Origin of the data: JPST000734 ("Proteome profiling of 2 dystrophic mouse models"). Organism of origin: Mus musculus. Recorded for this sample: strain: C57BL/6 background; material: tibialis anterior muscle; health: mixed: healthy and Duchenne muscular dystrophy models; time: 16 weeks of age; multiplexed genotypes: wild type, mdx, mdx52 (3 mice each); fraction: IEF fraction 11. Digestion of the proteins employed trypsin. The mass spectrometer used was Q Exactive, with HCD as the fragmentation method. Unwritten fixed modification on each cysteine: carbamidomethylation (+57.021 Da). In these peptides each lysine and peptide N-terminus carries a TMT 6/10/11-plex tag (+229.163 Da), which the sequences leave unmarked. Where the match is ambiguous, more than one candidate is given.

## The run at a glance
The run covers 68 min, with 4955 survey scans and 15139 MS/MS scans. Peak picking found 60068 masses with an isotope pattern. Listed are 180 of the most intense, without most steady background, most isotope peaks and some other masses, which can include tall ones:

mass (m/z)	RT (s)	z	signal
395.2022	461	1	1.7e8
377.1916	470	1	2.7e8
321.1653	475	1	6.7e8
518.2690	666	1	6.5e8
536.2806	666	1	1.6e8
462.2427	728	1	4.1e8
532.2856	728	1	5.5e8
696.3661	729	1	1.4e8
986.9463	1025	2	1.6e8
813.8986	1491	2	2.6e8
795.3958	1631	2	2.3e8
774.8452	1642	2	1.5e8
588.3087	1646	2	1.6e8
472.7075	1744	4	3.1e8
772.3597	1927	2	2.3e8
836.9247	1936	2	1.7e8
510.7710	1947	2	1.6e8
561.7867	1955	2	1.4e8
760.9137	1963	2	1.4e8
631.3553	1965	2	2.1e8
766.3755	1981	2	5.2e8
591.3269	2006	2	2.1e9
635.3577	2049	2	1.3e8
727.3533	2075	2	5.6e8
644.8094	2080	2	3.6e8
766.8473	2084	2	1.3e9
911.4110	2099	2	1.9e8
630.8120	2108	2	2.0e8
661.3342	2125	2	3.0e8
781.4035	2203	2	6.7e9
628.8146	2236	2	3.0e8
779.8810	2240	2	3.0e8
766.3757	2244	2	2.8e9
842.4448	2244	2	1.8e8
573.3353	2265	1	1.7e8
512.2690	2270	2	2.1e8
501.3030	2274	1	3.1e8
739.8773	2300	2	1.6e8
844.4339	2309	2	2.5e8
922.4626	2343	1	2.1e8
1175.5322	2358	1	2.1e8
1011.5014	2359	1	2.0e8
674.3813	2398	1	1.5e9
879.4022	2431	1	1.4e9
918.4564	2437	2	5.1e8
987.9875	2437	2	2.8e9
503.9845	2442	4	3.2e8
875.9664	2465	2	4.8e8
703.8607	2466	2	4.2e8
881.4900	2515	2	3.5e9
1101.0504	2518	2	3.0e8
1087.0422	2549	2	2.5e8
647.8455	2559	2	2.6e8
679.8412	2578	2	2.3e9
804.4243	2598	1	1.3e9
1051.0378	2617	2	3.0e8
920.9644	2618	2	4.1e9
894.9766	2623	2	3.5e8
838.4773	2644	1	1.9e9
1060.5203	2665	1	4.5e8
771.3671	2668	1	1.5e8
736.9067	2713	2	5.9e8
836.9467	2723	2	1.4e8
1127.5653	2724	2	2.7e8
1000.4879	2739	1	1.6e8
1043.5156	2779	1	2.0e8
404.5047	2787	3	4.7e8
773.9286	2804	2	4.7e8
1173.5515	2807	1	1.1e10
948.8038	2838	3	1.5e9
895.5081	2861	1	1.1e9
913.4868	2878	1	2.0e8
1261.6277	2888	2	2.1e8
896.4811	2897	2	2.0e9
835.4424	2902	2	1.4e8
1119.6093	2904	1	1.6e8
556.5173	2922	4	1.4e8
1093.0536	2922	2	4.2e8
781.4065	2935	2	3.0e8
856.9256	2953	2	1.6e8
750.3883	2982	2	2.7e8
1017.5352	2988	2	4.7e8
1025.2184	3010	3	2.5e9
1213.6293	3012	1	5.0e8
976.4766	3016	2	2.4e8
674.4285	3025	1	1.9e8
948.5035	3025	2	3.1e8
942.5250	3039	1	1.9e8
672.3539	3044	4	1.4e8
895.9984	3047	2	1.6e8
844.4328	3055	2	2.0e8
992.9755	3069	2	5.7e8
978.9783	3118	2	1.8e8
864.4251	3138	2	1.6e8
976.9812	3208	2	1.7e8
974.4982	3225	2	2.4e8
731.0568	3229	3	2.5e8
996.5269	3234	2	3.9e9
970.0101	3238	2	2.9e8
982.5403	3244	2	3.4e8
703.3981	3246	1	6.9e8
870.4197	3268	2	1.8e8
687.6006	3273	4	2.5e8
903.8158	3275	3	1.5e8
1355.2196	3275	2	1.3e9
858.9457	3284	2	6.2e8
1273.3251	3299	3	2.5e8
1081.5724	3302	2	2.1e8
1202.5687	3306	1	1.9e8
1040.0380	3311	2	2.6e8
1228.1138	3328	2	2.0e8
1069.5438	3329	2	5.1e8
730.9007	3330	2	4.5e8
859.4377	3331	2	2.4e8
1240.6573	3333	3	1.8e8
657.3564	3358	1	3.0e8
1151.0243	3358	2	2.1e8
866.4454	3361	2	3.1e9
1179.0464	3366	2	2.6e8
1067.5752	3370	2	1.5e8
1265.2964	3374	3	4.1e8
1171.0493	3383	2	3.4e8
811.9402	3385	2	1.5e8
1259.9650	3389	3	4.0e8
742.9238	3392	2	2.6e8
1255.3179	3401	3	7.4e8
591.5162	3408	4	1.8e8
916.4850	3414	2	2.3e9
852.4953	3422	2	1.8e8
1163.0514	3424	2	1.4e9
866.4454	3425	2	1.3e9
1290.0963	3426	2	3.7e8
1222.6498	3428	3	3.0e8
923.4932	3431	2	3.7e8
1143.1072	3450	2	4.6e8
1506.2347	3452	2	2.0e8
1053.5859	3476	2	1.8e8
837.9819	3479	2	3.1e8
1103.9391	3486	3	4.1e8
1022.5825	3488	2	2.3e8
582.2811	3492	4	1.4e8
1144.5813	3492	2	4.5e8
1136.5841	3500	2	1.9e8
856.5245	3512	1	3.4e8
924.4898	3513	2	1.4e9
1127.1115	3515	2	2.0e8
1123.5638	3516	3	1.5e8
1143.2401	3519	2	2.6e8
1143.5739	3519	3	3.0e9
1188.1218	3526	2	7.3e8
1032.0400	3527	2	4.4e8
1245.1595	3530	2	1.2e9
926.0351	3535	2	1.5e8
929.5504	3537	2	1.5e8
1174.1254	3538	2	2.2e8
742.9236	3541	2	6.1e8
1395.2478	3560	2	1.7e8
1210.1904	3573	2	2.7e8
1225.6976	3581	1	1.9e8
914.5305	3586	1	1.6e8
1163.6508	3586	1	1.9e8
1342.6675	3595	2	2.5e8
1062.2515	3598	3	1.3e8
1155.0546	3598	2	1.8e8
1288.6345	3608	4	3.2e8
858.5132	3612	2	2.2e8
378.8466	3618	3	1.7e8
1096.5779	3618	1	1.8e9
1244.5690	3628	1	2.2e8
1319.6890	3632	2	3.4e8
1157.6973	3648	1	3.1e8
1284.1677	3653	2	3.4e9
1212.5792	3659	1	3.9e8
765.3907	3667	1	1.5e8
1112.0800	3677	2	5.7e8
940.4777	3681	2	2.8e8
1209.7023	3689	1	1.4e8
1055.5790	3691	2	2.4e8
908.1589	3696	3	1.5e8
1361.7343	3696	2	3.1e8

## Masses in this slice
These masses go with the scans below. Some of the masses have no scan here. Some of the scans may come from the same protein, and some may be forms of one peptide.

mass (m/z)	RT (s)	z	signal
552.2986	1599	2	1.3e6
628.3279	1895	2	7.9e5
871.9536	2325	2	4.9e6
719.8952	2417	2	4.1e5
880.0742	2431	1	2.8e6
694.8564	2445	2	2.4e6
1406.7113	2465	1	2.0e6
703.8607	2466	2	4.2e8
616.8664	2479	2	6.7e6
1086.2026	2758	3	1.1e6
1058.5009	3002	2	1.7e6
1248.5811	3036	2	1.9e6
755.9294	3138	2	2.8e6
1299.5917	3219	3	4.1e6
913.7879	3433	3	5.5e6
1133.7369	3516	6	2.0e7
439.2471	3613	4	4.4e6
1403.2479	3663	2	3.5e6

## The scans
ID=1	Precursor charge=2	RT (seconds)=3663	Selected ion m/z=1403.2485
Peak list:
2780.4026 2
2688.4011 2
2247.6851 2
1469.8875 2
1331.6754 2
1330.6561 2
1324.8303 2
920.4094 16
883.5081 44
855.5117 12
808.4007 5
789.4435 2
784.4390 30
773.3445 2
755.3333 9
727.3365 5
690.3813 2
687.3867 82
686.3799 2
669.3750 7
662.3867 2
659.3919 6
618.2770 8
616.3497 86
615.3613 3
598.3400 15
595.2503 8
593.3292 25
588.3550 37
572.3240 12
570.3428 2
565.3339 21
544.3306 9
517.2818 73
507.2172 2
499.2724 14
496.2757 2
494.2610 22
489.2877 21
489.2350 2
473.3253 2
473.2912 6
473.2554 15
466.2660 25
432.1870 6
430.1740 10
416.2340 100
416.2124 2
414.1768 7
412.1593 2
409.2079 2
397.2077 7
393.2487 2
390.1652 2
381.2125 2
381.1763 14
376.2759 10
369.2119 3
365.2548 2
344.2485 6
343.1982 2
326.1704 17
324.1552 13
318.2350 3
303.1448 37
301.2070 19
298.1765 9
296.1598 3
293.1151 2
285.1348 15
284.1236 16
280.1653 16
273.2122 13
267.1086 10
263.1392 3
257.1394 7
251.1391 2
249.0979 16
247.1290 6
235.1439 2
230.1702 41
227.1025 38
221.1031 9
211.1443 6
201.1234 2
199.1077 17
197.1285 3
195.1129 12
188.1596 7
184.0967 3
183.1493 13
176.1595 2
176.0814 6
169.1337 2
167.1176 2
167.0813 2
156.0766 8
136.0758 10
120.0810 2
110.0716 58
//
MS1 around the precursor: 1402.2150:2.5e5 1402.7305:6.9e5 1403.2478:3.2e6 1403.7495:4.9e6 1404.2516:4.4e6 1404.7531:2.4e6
Fragment assignments: y2 (303.1448) | y3 (432.1870) | y4 (595.2503) | y7 (920.4094) | y11 (1330.6561) | b1 (301.2070) | b2 (416.2340) | b3 (517.2818) | b4 (616.3497) | b5 (687.3867) | b6 (784.4390) | b7 (883.5081) | y2-H2O (285.1348) | y3-H2O (414.1768) | b3-H2O (499.2724) | b4-H2O (598.3400) | b5-H2O (669.3750) | a1 (273.2122) | a3 (489.2877) | a4 (588.3550) | a5 (659.3919) | a7 (855.5117) | int. PP-CO (167.1176) | int. PV-CO (169.1337) | int. PI-CO (183.1493) | int. PP (195.1129) | int. PV (197.1285) | int. PE-CO (199.1077) | int. TV (201.1234) | int. PI (211.1443) | int. PE (227.1025) | int. VY-CO (235.1439) | int. EH-H2O (249.0979) | int. VY (263.1392) | int. EH (267.1086) | int. PIS-H2O (280.1653) | int. PEG (284.1236) | int. YE (293.1151) | int. PIS (298.1765) | int. PPE (324.1552) | int. PEV (326.1704) | int. TVAP (369.2119) | int. PPEG (381.1763) | int. PEGL (397.2077) | int. YEH-H2O (412.1593) | int. YEH (430.1740) | int. PEVY (489.2350) | int. PPEGL (494.2610) | int. PEGLV (496.2757) | int. PPEGLV (593.3292) | int. PEVYE (618.2770) | int. PEVYEH (755.3333) | imm H (110.0716) | imm F (120.0810) | imm Y (136.0758) | cleaved tag (230.1702)
Top candidate: ADTVAPVPPEGLVPISIPEVYEHF (prob. 99%)
Source protein: PGC-1 and ERR-induced regulator in muscle protein 1 (Perm1, Q149B8)

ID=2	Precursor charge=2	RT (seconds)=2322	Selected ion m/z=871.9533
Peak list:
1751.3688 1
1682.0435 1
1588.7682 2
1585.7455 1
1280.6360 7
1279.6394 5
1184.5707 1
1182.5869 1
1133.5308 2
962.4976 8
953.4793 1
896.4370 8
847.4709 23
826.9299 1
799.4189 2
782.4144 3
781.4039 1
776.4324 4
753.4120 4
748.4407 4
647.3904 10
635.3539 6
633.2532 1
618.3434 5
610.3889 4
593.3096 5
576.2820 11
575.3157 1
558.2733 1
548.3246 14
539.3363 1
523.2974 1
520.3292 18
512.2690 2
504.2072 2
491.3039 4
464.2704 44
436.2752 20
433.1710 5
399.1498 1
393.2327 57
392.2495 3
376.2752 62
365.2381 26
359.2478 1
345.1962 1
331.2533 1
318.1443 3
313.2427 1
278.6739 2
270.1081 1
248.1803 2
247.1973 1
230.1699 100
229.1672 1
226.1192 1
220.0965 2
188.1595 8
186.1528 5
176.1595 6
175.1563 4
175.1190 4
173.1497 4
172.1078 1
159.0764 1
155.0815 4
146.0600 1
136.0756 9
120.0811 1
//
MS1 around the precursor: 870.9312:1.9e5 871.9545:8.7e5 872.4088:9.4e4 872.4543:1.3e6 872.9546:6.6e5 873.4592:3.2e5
Fragment assignments: y1 (376.2752) | y2 (491.3039) | y3 (548.3246) | y4 (647.3904) | y5 (776.4324) | y6 (847.4709) | y7 (962.4976) | y9 (1182.5869) | y10 (1279.6394) | b1 (393.2327) | b2 (464.2704) | b4 (618.3434) | b5 (781.4039) | b6 (896.4370) | y1-NH3 (359.2478) | a1 (365.2381) | a2 (436.2752) | a5 (753.4120) | int. PG (155.0815) | int. APG (226.1192) | int. PGY (318.1443) | int. PGYN[+0.9840] (433.1710) | int. PGYN[+0.9840]A (504.2072) | int. PGYN[+0.9840]AE (633.2532) | imm Y (136.0756) | cleaved tag (230.1699) | y10 iso1 (1280.6360)
Top candidate: YAPGYN[+0.9840]AEVGDK (prob. 99%)
Source protein: NADH dehydrogenase [ubiquinone] 1 alpha subcomplex subunit 10, mitochondrial (Ndufa10, Q99LC3)

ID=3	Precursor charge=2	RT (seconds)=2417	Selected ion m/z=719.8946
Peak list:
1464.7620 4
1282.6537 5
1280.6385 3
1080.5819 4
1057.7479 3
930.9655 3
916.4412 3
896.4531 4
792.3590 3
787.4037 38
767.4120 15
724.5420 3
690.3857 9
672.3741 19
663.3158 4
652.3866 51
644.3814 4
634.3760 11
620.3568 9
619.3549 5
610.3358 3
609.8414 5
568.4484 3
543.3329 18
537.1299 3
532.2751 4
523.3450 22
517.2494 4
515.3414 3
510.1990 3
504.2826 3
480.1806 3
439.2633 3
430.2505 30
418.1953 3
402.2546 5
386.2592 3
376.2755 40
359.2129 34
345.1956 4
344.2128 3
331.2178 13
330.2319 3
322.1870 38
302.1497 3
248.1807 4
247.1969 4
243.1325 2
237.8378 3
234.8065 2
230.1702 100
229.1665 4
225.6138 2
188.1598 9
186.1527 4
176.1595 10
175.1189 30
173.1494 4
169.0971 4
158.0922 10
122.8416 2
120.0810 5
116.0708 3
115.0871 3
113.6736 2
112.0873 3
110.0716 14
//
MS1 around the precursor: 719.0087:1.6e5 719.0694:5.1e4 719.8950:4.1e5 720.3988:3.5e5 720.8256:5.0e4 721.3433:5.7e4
Fragment assignments: y1 (376.2755) | y2 (523.3450) | y3 (652.3866) | y4 (767.4120) | y5 (896.4531) | y7 (1080.5819) | b1 (359.2129) | b2 (430.2505) | b3 (543.3329) | b4 (672.3741) | b5 (787.4037) | b6 (916.4412) | y3-H2O (634.3760) | y7-NH3^2 (532.2751) | a1 (331.2178) | a2 (402.2546) | a3 (515.3414) | a4 (644.3814) | int. LE (243.1325) | imm F (120.0810) | cleaved tag (230.1702)
Top candidate: EALEN[+0.9840]EFK (prob. 99%)
Source protein: Glutathione S-transferase omega-1 (Gsto1, O09131)

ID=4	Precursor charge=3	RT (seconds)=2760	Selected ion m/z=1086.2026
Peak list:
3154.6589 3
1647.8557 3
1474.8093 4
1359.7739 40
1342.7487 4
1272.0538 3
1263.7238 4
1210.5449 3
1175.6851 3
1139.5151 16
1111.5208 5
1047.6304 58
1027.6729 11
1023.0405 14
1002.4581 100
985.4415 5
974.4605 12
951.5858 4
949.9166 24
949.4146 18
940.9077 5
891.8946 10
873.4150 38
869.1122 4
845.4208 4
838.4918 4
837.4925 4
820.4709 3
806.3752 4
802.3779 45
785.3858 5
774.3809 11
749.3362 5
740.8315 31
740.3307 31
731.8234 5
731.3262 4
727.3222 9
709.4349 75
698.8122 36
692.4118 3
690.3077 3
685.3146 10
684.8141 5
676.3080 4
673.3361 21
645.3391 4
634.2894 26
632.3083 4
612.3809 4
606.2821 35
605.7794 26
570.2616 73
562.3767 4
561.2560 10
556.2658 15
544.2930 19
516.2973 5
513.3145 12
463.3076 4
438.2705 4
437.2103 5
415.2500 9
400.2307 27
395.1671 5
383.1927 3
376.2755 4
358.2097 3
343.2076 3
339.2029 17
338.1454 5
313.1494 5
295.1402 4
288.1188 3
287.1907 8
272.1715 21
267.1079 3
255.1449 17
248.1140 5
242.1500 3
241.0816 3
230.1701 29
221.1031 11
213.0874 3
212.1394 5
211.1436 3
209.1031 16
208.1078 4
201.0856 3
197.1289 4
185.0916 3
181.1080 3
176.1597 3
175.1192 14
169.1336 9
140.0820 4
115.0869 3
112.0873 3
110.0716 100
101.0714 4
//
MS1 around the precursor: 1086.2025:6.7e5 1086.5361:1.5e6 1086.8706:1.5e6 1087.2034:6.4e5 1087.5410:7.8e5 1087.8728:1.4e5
Fragment assignments: y1 (175.1192) | y2 (272.1715) | y3 (343.2076) | y4 (400.2307) | y5 (513.3145) | y6 (612.3809) | y7 (709.4349) | y8 (837.4925) | y10 (1047.6304) | y11 (1175.6851) | y13 (1359.7739) | y14 (1474.8093) | b1 (287.1907) | b2 (415.2500) | b3 (544.2930) | b4 (673.3361) | b5 (802.3779) | b6 (873.4150) | b7 (1002.4581) | b8 (1139.5151) | b8^2 (570.2616) | b9 (1210.5449) | b9^2 (605.7794) | b10^2 (634.2894) | b11^2 (698.8122) | b12^2 (749.3362) | b15^2 (891.8946) | b16^2 (949.4146) | y2-NH3 (255.1449) | y7-NH3 (692.4118) | y8-NH3 (820.4709) | y13-NH3 (1342.7487) | b8-H2O^2 (561.2560) | b12-H2O^2 (740.3307) | b16-NH3^2 (940.9077) | a3 (516.2973) | a4 (645.3391) | a5 (774.3809) | a6 (845.4208) | a7 (974.4605) | a8 (1111.5208) | int. PV-CO (169.1336) | int. HA-CO (181.1080) | int. PS (185.0916) | int. PV (197.1289) | int. EA (201.0856) | int. HA (209.1031) | int. PL (211.1436) | int. DP (213.0874) | int. LQ (242.1500) | int. EH (267.1079) | int. GET (288.1188) | int. PSQ-H2O (295.1402) | int. PSQ (313.1494) | int. AEH (338.1454) | int. QPL (339.2029) | int. EHAG (395.1671) | int. LQPV (438.2705) | imm Q (101.0714) | imm H (110.0716) | imm R-NH3 (112.0873) | cleaved tag (230.1701) | b9^2 iso1 (606.2821) | b12-H2O^2 iso1 (740.8315) | b16^2 iso1 (949.9166)
Top candidate: GQEEEAEHAGETLGDDPSQPLQPVLGAPR (prob. 99%)
Source protein: Solute carrier family 38 member 10 (Slc38a10, Q5I012)

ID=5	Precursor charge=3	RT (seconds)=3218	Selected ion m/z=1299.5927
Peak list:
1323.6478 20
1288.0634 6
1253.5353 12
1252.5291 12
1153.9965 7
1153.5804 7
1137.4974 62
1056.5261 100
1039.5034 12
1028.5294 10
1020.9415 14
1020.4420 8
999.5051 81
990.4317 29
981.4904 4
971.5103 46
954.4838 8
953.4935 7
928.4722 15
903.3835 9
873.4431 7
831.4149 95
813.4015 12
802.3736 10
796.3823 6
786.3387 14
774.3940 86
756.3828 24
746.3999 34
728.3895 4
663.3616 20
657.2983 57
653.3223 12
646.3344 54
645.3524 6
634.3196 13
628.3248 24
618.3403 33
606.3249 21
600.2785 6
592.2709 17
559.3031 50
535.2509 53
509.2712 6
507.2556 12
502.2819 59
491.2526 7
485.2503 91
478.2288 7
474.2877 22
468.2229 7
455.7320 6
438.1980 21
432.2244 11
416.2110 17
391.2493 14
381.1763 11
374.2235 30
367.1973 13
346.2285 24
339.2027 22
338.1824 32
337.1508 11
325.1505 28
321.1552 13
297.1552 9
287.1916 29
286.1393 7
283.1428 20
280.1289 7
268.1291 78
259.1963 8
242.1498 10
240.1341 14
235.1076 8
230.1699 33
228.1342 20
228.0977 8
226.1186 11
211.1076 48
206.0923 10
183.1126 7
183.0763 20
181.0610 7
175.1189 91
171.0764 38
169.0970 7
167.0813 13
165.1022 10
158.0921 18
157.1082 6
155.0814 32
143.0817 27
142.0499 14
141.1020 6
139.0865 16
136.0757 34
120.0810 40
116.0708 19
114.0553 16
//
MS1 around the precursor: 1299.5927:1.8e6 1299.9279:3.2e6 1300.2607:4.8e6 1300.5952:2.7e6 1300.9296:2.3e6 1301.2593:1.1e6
Fragment assignments: y1 (175.1189) | y2 (338.1824) | y3 (485.2503) | y4 (600.2785) | y5 (657.2983) | y6 (786.3387) | y8 (990.4317) | y9 (1137.4974) | y10 (1252.5291) | y19^2 (1020.4420) | y22^2 (1153.9965) | b1 (287.1916) | b2 (374.2235) | b3 (502.2819) | b4 (559.3031) | b5 (646.3344) | b6 (774.3940) | b7 (831.4149) | b8 (928.4722) | b9 (999.5051) | b10 (1056.5261) | b11 (1153.5804) | b13 (1323.6478) | y1-H2O (157.1082) | y1-NH3 (158.0921) | y2-NH3 (321.1552) | y3-NH3 (468.2229) | b5-H2O (628.3248) | b6-H2O (756.3828) | b7-H2O (813.4015) | b9-H2O (981.4904) | b10-NH3 (1039.5034) | a1 (259.1963) | a2 (346.2285) | a3 (474.2877) | a5 (618.3403) | a6 (746.3999) | a9 (971.5103) | a10 (1028.5294) | int. PA-CO (141.1020) | int. P[+15.9949]G-CO (143.0817) | int. GP (155.0814) | int. PA (169.0970) | int. P[+15.9949]G (171.0764) | int. PP[+15.9949]-CO (183.1126) | int. PP[+15.9949] (211.1076) | int. GPA (226.1186) | int. GPP[+15.9949] (268.1291) | int. GPP[+15.9949]G (325.1505) | int. PP[+15.9949]GV (367.1973) | int. P[+15.9949]GPP[+15.9949] (381.1763) | int. P[+15.9949]GPP[+15.9949]G (438.1980) | int. PP[+15.9949]GPP[+15.9949] (478.2288) | int. PP[+15.9949]GPP[+15.9949]G (535.2509) | imm F (120.0810) | imm Y (136.0757) | cleaved tag (230.1699) | y19^2 iso1 (1020.9415) | y10 iso1 (1253.5353)
Top candidate: GSQGSQGPAGPP[+15.9949]GPP[+15.9949]GPP[+15.9949]GPP[+15.9949]GVSGGGYDFGFEGDFYR (prob. 55%)
Source protein: Collagen alpha-2(I) chain (Col1a2, Q01149), if the peptide is right

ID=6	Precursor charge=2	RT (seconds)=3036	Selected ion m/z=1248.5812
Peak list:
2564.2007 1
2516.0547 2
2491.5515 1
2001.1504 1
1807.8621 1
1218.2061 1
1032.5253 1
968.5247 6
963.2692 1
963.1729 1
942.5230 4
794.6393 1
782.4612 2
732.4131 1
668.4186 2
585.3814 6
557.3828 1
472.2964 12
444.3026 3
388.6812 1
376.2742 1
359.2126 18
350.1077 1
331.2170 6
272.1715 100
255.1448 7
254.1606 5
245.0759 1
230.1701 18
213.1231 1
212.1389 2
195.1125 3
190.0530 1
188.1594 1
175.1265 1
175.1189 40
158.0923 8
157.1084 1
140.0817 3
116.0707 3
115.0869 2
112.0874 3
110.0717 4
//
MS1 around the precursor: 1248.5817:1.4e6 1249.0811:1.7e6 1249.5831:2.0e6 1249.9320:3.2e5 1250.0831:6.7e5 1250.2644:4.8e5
Fragment assignments: y1 (175.1189) | y2 (272.1715) | b1 (359.2126) | b2 (472.2964) | b3 (585.3814) | b4 (732.4131) | b7 (1032.5253) | y1-H2O (157.1084) | y1-NH3 (158.0923) | y2-H2O (254.1606) | y2-NH3 (255.1448) | b4-CH4SO (668.4186) | b5-CH4SO (782.4612) | b7-CH4SO (968.5247) | a1 (331.2170) | a2 (444.3026) | a3 (557.3828) | imm R-NH3 (112.0874) | cleaved tag (230.1701)
Top candidate: ELLM[+15.9949]NADVICCTCVGAGDPR (prob. 90%)
Source protein: Regulator of nonsense transcripts 1 (Upf1, Q9EPU0)

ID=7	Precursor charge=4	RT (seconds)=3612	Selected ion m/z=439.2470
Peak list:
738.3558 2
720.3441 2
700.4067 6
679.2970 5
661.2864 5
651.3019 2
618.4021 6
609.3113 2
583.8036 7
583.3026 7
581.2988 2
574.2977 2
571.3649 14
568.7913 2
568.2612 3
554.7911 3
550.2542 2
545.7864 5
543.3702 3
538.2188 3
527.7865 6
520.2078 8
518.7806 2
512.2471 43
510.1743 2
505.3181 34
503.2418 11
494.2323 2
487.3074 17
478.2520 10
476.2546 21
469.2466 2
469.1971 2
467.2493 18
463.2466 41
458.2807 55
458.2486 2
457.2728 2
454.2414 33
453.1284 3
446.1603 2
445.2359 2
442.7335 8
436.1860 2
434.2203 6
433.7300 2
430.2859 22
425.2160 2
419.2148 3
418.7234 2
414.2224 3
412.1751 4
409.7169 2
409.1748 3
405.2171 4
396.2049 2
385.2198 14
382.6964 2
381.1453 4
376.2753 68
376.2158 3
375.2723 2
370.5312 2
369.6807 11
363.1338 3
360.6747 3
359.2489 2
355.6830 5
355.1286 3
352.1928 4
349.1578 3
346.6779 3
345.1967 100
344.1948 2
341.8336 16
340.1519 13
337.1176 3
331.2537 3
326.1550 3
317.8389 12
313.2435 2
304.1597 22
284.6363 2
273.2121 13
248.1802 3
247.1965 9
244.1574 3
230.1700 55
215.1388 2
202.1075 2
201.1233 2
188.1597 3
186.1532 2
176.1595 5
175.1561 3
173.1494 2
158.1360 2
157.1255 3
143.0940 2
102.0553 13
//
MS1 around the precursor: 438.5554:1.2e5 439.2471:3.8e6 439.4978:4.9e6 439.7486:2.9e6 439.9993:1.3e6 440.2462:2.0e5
Fragment assignments: y1 (376.2753) | y2 (505.3181) | y3 (618.4021) | y5^2 (442.7335) | y6^2 (478.2520) | y7^2 (527.7865) | b1 (345.1967) | b2 (458.2807) | b3 (571.3649) | b4 (700.4067) | y1-NH3 (359.2489) | y2-H2O (487.3074) | y2-H2O^2 (244.1574) | y5-H2O^2 (433.7300) | y5-NH3^2 (434.2203) | y6-H2O^2 (469.2466) | y7-H2O^2 (518.7806) | y8-H2O^2 (583.3026) | a2 (430.2859) | a3 (543.3702) | int. EVAD[+37.9469] (453.1284) | imm E (102.0553) | cleaved tag (230.1700) | y8-H2O^2 iso1 (583.8036)
Top candidate: DLLEVADILEK and a calcium ion in place of two protons (+37.947 Da), position not fixed by the fragments (prob. 90%)
Source protein: GrpE protein homolog 1, mitochondrial (Grpel1, Q99LP6)

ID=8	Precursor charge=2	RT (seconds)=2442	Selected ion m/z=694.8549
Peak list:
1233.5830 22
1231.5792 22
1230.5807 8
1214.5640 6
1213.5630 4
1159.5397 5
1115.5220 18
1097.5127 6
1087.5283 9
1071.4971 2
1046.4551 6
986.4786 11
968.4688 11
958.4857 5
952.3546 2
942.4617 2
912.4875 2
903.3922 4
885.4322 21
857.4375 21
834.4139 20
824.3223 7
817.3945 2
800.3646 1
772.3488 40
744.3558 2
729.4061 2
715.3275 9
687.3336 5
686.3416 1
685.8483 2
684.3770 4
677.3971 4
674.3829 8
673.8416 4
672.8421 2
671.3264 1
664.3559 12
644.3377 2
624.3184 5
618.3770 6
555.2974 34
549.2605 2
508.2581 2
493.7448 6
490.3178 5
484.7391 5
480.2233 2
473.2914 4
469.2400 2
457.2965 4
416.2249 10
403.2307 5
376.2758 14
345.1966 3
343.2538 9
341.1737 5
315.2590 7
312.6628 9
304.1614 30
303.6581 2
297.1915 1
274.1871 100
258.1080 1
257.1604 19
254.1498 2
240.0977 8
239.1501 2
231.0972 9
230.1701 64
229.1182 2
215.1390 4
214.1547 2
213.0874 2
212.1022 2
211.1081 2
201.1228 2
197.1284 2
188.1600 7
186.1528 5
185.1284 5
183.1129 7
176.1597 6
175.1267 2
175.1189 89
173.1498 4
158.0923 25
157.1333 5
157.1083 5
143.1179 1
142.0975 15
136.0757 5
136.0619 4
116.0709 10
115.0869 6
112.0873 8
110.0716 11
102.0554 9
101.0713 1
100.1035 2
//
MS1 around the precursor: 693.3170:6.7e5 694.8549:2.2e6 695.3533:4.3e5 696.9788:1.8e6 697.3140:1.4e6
Fragment assignments: y1 (175.1189) | y2 (274.1871) | y3 (403.2307) | y6 (674.3829) | y7 (834.4139) | y9 (1046.4551) | b1 (343.2538) | b3 (555.2974) | b4 (715.3275) | b5 (772.3488) | b6 (885.4322) | b7 (986.4786) | b8 (1115.5220) | y1-H2O (157.1083) | y1-NH3 (158.0923) | y2-NH3 (257.1604) | b7-H2O (968.4688) | b8-H2O (1097.5127) | a1 (315.2590) | a4 (687.3336) | a5 (744.3558) | a6 (857.4375) | a7 (958.4857) | a8 (1087.5283) | prec-H2O^2 (685.8483) | prec-NH3^2 (686.3416) | int. LT-H2O (197.1284) | int. EV-CO (201.1228) | int. EV-H2O (211.1081) | int. TE-H2O (213.0874) | int. LT (215.1390) | int. EV (229.1182) | int. TE (231.0972) | imm E (102.0554) | imm R-NH3 (112.0873) | cleaved tag (230.1701)
Top candidate: LDD[-18.0106]CGLTEVR (prob. 50%) / LD[-18.0106]DCGLTEVR (prob. 40%)
Too few site-determining ions to place the modification firmly.
Source protein: Ribonuclease inhibitor (Rnh1, Q91VI7)

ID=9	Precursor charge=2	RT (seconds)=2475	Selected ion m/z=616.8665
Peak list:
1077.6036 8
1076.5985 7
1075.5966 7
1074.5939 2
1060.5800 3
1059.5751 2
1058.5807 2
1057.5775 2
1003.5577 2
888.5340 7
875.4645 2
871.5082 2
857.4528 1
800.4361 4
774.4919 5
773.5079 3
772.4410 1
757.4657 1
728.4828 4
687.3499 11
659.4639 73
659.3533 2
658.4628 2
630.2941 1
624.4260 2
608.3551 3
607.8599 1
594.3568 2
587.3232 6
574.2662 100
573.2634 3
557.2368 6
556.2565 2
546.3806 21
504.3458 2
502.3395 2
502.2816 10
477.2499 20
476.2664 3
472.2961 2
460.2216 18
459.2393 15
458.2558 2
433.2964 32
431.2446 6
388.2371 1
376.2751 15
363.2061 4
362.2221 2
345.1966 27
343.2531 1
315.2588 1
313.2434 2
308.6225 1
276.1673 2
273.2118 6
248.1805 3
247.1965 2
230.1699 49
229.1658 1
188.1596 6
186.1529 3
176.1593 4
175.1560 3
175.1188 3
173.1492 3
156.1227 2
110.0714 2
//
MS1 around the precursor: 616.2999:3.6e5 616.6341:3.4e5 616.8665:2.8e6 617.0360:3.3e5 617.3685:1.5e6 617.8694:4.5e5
Fragment assignments: y1 (376.2751) | y2 (433.2964) | y3 (546.3806) | y4 (659.4639) | y5 (774.4919) | y6 (888.5340) | b1 (345.1966) | b2 (459.2393) | b3 (574.2662) | b4 (687.3499) | b5 (800.4361) | b6 (857.4528) | y5-NH3 (757.4657) | y6-NH3 (871.5082) | b3-H2O (556.2565) | b3-NH3 (557.2368) | a2 (431.2446) | a4 (659.3533) | a5 (772.4410) | prec-H2O^2 (607.8599) | prec-NH3^2 (608.3551) | cleaved tag (230.1699)
Top candidate: DNN[+0.9840]LLGK (prob. 98%)
Source protein: Heat shock cognate 71 kDa protein (Hspa8, P63017) (or a close relative)

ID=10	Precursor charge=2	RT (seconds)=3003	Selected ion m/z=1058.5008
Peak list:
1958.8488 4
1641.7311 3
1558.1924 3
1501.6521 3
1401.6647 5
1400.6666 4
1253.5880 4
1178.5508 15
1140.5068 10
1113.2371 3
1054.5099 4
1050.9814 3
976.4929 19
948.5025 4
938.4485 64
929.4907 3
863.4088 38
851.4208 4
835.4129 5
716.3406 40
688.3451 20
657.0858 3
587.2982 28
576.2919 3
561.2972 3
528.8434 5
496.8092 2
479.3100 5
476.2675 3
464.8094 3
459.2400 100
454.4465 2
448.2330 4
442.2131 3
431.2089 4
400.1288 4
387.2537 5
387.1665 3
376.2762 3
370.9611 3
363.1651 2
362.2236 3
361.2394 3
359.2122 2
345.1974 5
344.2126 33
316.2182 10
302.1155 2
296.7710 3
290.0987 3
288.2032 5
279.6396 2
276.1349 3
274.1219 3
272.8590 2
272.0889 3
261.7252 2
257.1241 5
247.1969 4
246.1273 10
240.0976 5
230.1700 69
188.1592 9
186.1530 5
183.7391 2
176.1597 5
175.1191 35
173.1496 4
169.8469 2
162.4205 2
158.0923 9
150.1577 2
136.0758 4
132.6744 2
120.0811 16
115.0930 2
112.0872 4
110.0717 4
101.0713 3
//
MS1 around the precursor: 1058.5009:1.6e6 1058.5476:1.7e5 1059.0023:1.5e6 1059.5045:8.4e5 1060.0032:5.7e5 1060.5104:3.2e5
Fragment assignments: y1 (175.1191) | y2 (288.2032) | y3 (448.2330) | y4 (576.2919) | y6 (851.4208) | y7 (938.4485) | y9 (1140.5068) | y10 (1253.5880) | y11 (1400.6666) | b1 (344.2126) | b2 (459.2400) | b3 (587.2982) | b4 (716.3406) | b5 (863.4088) | b6 (976.4929) | b8 (1178.5508) | y1-NH3 (158.0923) | y3-NH3 (431.2089) | b2-NH3 (442.2131) | a1 (316.2182) | a4 (688.3451) | a5 (835.4129) | a6 (948.5025) | int. CL-CO (246.1273) | int. QQ (257.1241) | int. SDS-H2O (272.0889) | int. CL (274.1219) | int. FQ (276.1349) | int. SDS (290.0987) | int. SFQ (363.1651) | imm Q (101.0713) | imm R-NH3 (112.0872) | imm F (120.0811) | cleaved tag (230.1700) | y11 iso1 (1401.6647)
Top candidate: NDQEFISDSFQQCLR (prob. 99%)
Source protein: Activating signal cointegrator 1 (Trip4, Q9QXN3)

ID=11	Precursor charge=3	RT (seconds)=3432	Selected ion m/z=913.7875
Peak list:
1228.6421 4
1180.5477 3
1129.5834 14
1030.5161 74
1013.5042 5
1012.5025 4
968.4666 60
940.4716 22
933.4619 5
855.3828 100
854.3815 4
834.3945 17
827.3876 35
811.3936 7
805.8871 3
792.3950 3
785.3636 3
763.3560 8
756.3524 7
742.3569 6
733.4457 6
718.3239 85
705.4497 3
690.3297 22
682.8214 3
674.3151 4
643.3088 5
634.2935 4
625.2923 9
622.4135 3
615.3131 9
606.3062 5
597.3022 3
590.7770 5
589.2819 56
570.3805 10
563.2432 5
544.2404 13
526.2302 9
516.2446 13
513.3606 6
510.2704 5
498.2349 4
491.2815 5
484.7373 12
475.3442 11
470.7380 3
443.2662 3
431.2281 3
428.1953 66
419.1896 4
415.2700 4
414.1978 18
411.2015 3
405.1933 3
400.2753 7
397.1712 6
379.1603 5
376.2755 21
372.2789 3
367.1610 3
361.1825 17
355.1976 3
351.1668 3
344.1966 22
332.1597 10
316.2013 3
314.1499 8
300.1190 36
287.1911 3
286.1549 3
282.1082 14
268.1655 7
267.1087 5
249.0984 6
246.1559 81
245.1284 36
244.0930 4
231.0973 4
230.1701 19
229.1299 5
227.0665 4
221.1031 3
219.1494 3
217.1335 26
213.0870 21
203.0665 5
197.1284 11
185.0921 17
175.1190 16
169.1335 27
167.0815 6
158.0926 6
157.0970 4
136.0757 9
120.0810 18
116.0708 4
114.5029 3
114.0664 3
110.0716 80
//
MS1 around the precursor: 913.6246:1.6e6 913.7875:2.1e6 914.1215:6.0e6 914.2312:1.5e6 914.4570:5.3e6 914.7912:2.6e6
Fragment assignments: no ion series assigned
Top candidate: unassigned

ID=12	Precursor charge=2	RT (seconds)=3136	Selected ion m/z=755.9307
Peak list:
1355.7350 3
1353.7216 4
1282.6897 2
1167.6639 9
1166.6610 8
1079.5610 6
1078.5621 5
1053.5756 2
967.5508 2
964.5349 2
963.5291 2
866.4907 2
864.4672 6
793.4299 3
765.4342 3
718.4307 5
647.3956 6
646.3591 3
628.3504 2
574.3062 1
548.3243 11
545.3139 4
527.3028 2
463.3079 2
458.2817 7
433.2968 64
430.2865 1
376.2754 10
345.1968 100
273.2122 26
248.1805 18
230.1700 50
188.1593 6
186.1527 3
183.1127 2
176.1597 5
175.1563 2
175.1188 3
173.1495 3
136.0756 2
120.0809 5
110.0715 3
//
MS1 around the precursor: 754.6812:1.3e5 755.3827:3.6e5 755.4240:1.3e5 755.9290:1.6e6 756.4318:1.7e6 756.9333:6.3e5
Fragment assignments: y1 (376.2754) | y2 (433.2968) | y3 (548.3243) | y4 (647.3956) | y5 (718.4307) | y8 (1053.5756) | y9 (1166.6610) | b1 (345.1968) | b2 (458.2817) | b3 (545.3139) | b4 (646.3591) | b5 (793.4299) | b6 (864.4672) | b7 (963.5291) | b8 (1078.5621) | b4-H2O (628.3504) | a2 (430.2865) | a5 (765.4342) | imm F (120.0809) | cleaved tag (230.1700) | b8 iso1 (1079.5610) | y9 iso1 (1167.6639)
Top candidate: N[+0.9840]LSTFAVDGK (prob. 99%)
Source protein: Glutamine amidotransferase-like class 1 domain-containing protein 3, mitochondrial (Gatd3, Q9D172)

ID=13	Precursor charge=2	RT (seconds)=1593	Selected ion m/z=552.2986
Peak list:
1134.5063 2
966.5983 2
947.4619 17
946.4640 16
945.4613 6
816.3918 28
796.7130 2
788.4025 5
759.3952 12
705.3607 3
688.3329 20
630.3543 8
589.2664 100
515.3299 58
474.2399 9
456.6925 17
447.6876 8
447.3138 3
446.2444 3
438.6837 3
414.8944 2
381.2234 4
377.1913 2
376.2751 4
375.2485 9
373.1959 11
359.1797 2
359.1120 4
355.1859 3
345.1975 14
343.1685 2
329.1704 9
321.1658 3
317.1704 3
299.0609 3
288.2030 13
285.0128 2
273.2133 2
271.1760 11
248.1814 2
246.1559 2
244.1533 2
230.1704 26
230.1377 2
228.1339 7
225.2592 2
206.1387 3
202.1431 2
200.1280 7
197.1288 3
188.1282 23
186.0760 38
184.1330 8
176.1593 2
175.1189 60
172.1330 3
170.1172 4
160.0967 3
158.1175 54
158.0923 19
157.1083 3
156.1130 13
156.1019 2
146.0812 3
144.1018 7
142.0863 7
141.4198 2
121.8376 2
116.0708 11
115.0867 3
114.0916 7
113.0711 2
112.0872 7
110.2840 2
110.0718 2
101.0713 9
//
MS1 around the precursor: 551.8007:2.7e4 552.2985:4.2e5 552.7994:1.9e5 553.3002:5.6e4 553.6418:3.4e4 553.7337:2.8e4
Fragment assignments: y1 (175.1189) | y2 (288.2030) | y4 (515.3299) | y5 (630.3543) | y6 (759.3952) | b1 (345.1975) | b2 (474.2399) | b3 (589.2664) | b4 (688.3329) | b5 (816.3918) | y1-H2O (157.1083) | y1-NH3 (158.0923) | y2-NH3 (271.1760) | a2 (446.2444) | a5 (788.4025) | int. VQ (228.1339) | imm Q (101.0713) | imm R-NH3 (112.0872) | cleaved tag (230.1704)
Top candidate: N[+0.9840]EDVQLR (prob. 99%)
Source protein: Serine/threonine-protein phosphatase 2A 65 kDa regulatory subunit A alpha isoform (Ppp2r1a, Q76MZ3) (or a close relative)

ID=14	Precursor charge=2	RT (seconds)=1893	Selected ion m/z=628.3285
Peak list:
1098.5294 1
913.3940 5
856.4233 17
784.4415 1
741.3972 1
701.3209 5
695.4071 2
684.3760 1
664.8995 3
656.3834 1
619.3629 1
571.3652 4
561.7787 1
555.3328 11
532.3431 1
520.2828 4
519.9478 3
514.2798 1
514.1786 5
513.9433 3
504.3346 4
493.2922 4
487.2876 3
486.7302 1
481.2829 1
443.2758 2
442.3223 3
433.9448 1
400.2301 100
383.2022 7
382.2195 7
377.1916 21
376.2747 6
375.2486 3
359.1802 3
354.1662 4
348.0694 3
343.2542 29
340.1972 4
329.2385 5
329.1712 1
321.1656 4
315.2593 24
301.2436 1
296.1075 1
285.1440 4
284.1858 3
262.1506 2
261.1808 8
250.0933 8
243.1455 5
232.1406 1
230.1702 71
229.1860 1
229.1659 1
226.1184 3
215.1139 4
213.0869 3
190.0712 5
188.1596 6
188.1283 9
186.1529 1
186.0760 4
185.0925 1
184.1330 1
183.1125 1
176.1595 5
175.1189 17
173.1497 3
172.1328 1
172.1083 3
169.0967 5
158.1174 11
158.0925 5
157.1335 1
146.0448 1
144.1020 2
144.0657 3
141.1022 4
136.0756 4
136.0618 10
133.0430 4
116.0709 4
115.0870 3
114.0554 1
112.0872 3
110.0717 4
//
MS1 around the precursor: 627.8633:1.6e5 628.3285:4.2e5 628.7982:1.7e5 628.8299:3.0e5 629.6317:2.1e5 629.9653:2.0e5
Fragment assignments: y1 (175.1189) | y2 (232.1406) | y4 (400.2301) | y7 (701.3209) | y9 (913.3940) | b1 (343.2542) | b3 (555.3328) | b4 (684.3760) | b5 (741.3972) | b6 (856.4233) | y1-NH3 (158.0925) | y2-NH3 (215.1139) | y4-H2O (382.2195) | y4-NH3 (383.2022) | a1 (315.2593) | a4 (656.3834) | int. PA-CO (141.1022) | int. PA (169.0967) | int. PD-CO (185.0925) | int. PD (213.0869) | int. PAG (226.1184) | int. PDEGD (514.1786) | imm R-NH3 (112.0872) | cleaved tag (230.1702)
Top candidate: LPDEGDPAGR (prob. 99%)
Source protein: Solute carrier family 38 member 10 (Slc38a10, Q5I012)

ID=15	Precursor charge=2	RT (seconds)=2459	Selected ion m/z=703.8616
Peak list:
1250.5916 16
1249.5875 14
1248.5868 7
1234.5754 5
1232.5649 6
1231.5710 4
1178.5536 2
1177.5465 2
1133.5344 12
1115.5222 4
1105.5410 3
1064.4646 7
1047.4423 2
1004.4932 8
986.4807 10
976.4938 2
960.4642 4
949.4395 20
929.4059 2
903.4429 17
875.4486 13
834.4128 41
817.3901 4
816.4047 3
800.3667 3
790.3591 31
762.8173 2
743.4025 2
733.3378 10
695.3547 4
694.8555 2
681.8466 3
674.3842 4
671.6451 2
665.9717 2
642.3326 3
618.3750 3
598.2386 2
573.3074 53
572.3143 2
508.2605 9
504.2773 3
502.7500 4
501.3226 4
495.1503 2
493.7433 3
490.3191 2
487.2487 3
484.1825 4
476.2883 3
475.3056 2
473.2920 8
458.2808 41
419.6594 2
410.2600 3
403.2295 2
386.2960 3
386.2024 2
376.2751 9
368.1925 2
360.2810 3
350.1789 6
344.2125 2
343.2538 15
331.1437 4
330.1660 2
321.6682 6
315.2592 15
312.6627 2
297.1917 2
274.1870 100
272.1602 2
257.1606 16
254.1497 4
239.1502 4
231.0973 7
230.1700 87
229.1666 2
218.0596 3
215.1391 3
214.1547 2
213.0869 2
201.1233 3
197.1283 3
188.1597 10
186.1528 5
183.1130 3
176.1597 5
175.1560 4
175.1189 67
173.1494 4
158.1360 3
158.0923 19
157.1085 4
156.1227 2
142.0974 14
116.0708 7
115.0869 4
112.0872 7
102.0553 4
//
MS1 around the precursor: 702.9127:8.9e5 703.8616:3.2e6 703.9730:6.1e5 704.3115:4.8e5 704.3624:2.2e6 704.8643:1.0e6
Fragment assignments: y1 (175.1189) | y2 (274.1870) | y3 (403.2295) | y4 (504.2773) | y6 (674.3842) | y7 (834.4128) | y8 (949.4395) | y9 (1064.4646) | b1 (343.2538) | b2 (458.2808) | b3 (573.3074) | b4 (733.3378) | b5 (790.3591) | b6 (903.4429) | b7 (1004.4932) | b8 (1133.5344) | y1-H2O (157.1085) | y1-NH3 (158.0923) | y2-NH3 (257.1606) | y3-NH3 (386.2024) | y4-NH3 (487.2487) | y7-H2O (816.4047) | y7-NH3 (817.3901) | y9-NH3 (1047.4423) | b7-H2O (986.4807) | b8-H2O (1115.5222) | a1 (315.2592) | a6 (875.4486) | a7 (976.4938) | a8 (1105.5410) | prec-H2O^2 (694.8555) | int. LT-H2O (197.1283) | int. TE-H2O (213.0869) | int. LT (215.1391) | int. CG (218.0596) | int. TE (231.0973) | int. GLT-H2O (254.1497) | int. GLT (272.1602) | int. TEV (330.1660) | int. CGL (331.1437) | imm E (102.0553) | imm R-NH3 (112.0872) | cleaved tag (230.1700) | prec-H2O^2 iso1 (695.3547)
Top candidate: LDDCGLTEVR (prob. 99%)
Source protein: Ribonuclease inhibitor (Rnh1, Q91VI7)

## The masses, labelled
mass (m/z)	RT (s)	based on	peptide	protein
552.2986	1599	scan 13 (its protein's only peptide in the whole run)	N[+0.9840]EDVQLR	Ppp2r1a (or a close relative) (rests on one peptide)
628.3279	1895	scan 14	LPDEGDPAGR	Slc38a10
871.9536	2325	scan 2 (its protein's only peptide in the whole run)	YAPGYN[+0.9840]AEVGDK	Ndufa10 (rests on one peptide)
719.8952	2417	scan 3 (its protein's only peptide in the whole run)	EALEN[+0.9840]EFK	Gsto1 (rests on one peptide)
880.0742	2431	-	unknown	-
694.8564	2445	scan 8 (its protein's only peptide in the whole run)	LDD[-18.0106]CGLTEVR (site uncertain)	Rnh1 (rests on one peptide)
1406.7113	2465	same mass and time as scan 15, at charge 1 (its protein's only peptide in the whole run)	LDDCGLTEVR	Rnh1 (rests on one peptide)
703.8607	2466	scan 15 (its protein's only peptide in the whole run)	LDDCGLTEVR	Rnh1 (rests on one peptide)
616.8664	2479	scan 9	DNN[+0.9840]LLGK	Hspa8 (or a close relative)
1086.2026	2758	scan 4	GQEEEAEHAGETLGDDPSQPLQPVLGAPR	Slc38a10
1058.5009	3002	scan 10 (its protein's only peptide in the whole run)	NDQEFISDSFQQCLR	Trip4 (rests on one peptide)
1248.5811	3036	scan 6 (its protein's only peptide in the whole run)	ELLM[+15.9949]NADVICCTCVGAGDPR	Upf1 (rests on one peptide)
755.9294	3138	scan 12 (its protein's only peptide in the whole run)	N[+0.9840]LSTFAVDGK	Gatd3 (rests on one peptide)
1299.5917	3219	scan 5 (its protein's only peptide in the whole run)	GSQGSQGPAGPP[+15.9949]GPP[+15.9949]GPP[+15.9949]GPP[+15.9949]GVSGGGYDFGFEGDFYR (uncertain)	Col1a2, if the peptide is right (rests on one peptide)
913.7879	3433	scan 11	unknown	-
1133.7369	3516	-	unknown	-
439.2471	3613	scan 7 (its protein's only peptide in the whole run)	DLLEVADILEK and a calcium ion in place of two protons (+37.947 Da), position not fixed by the fragments	Grpel1 (rests on one peptide)
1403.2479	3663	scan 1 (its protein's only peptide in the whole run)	ADTVAPVPPEGLVPISIPEVYEHF	Perm1 (rests on one peptide)

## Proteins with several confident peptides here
- Scans 4 and 14: 2 peptides of Solute carrier family 38 member 10 (Slc38a10, Q5I012). These scans cover residues 526-535 and 758-786 of its 1090 residues.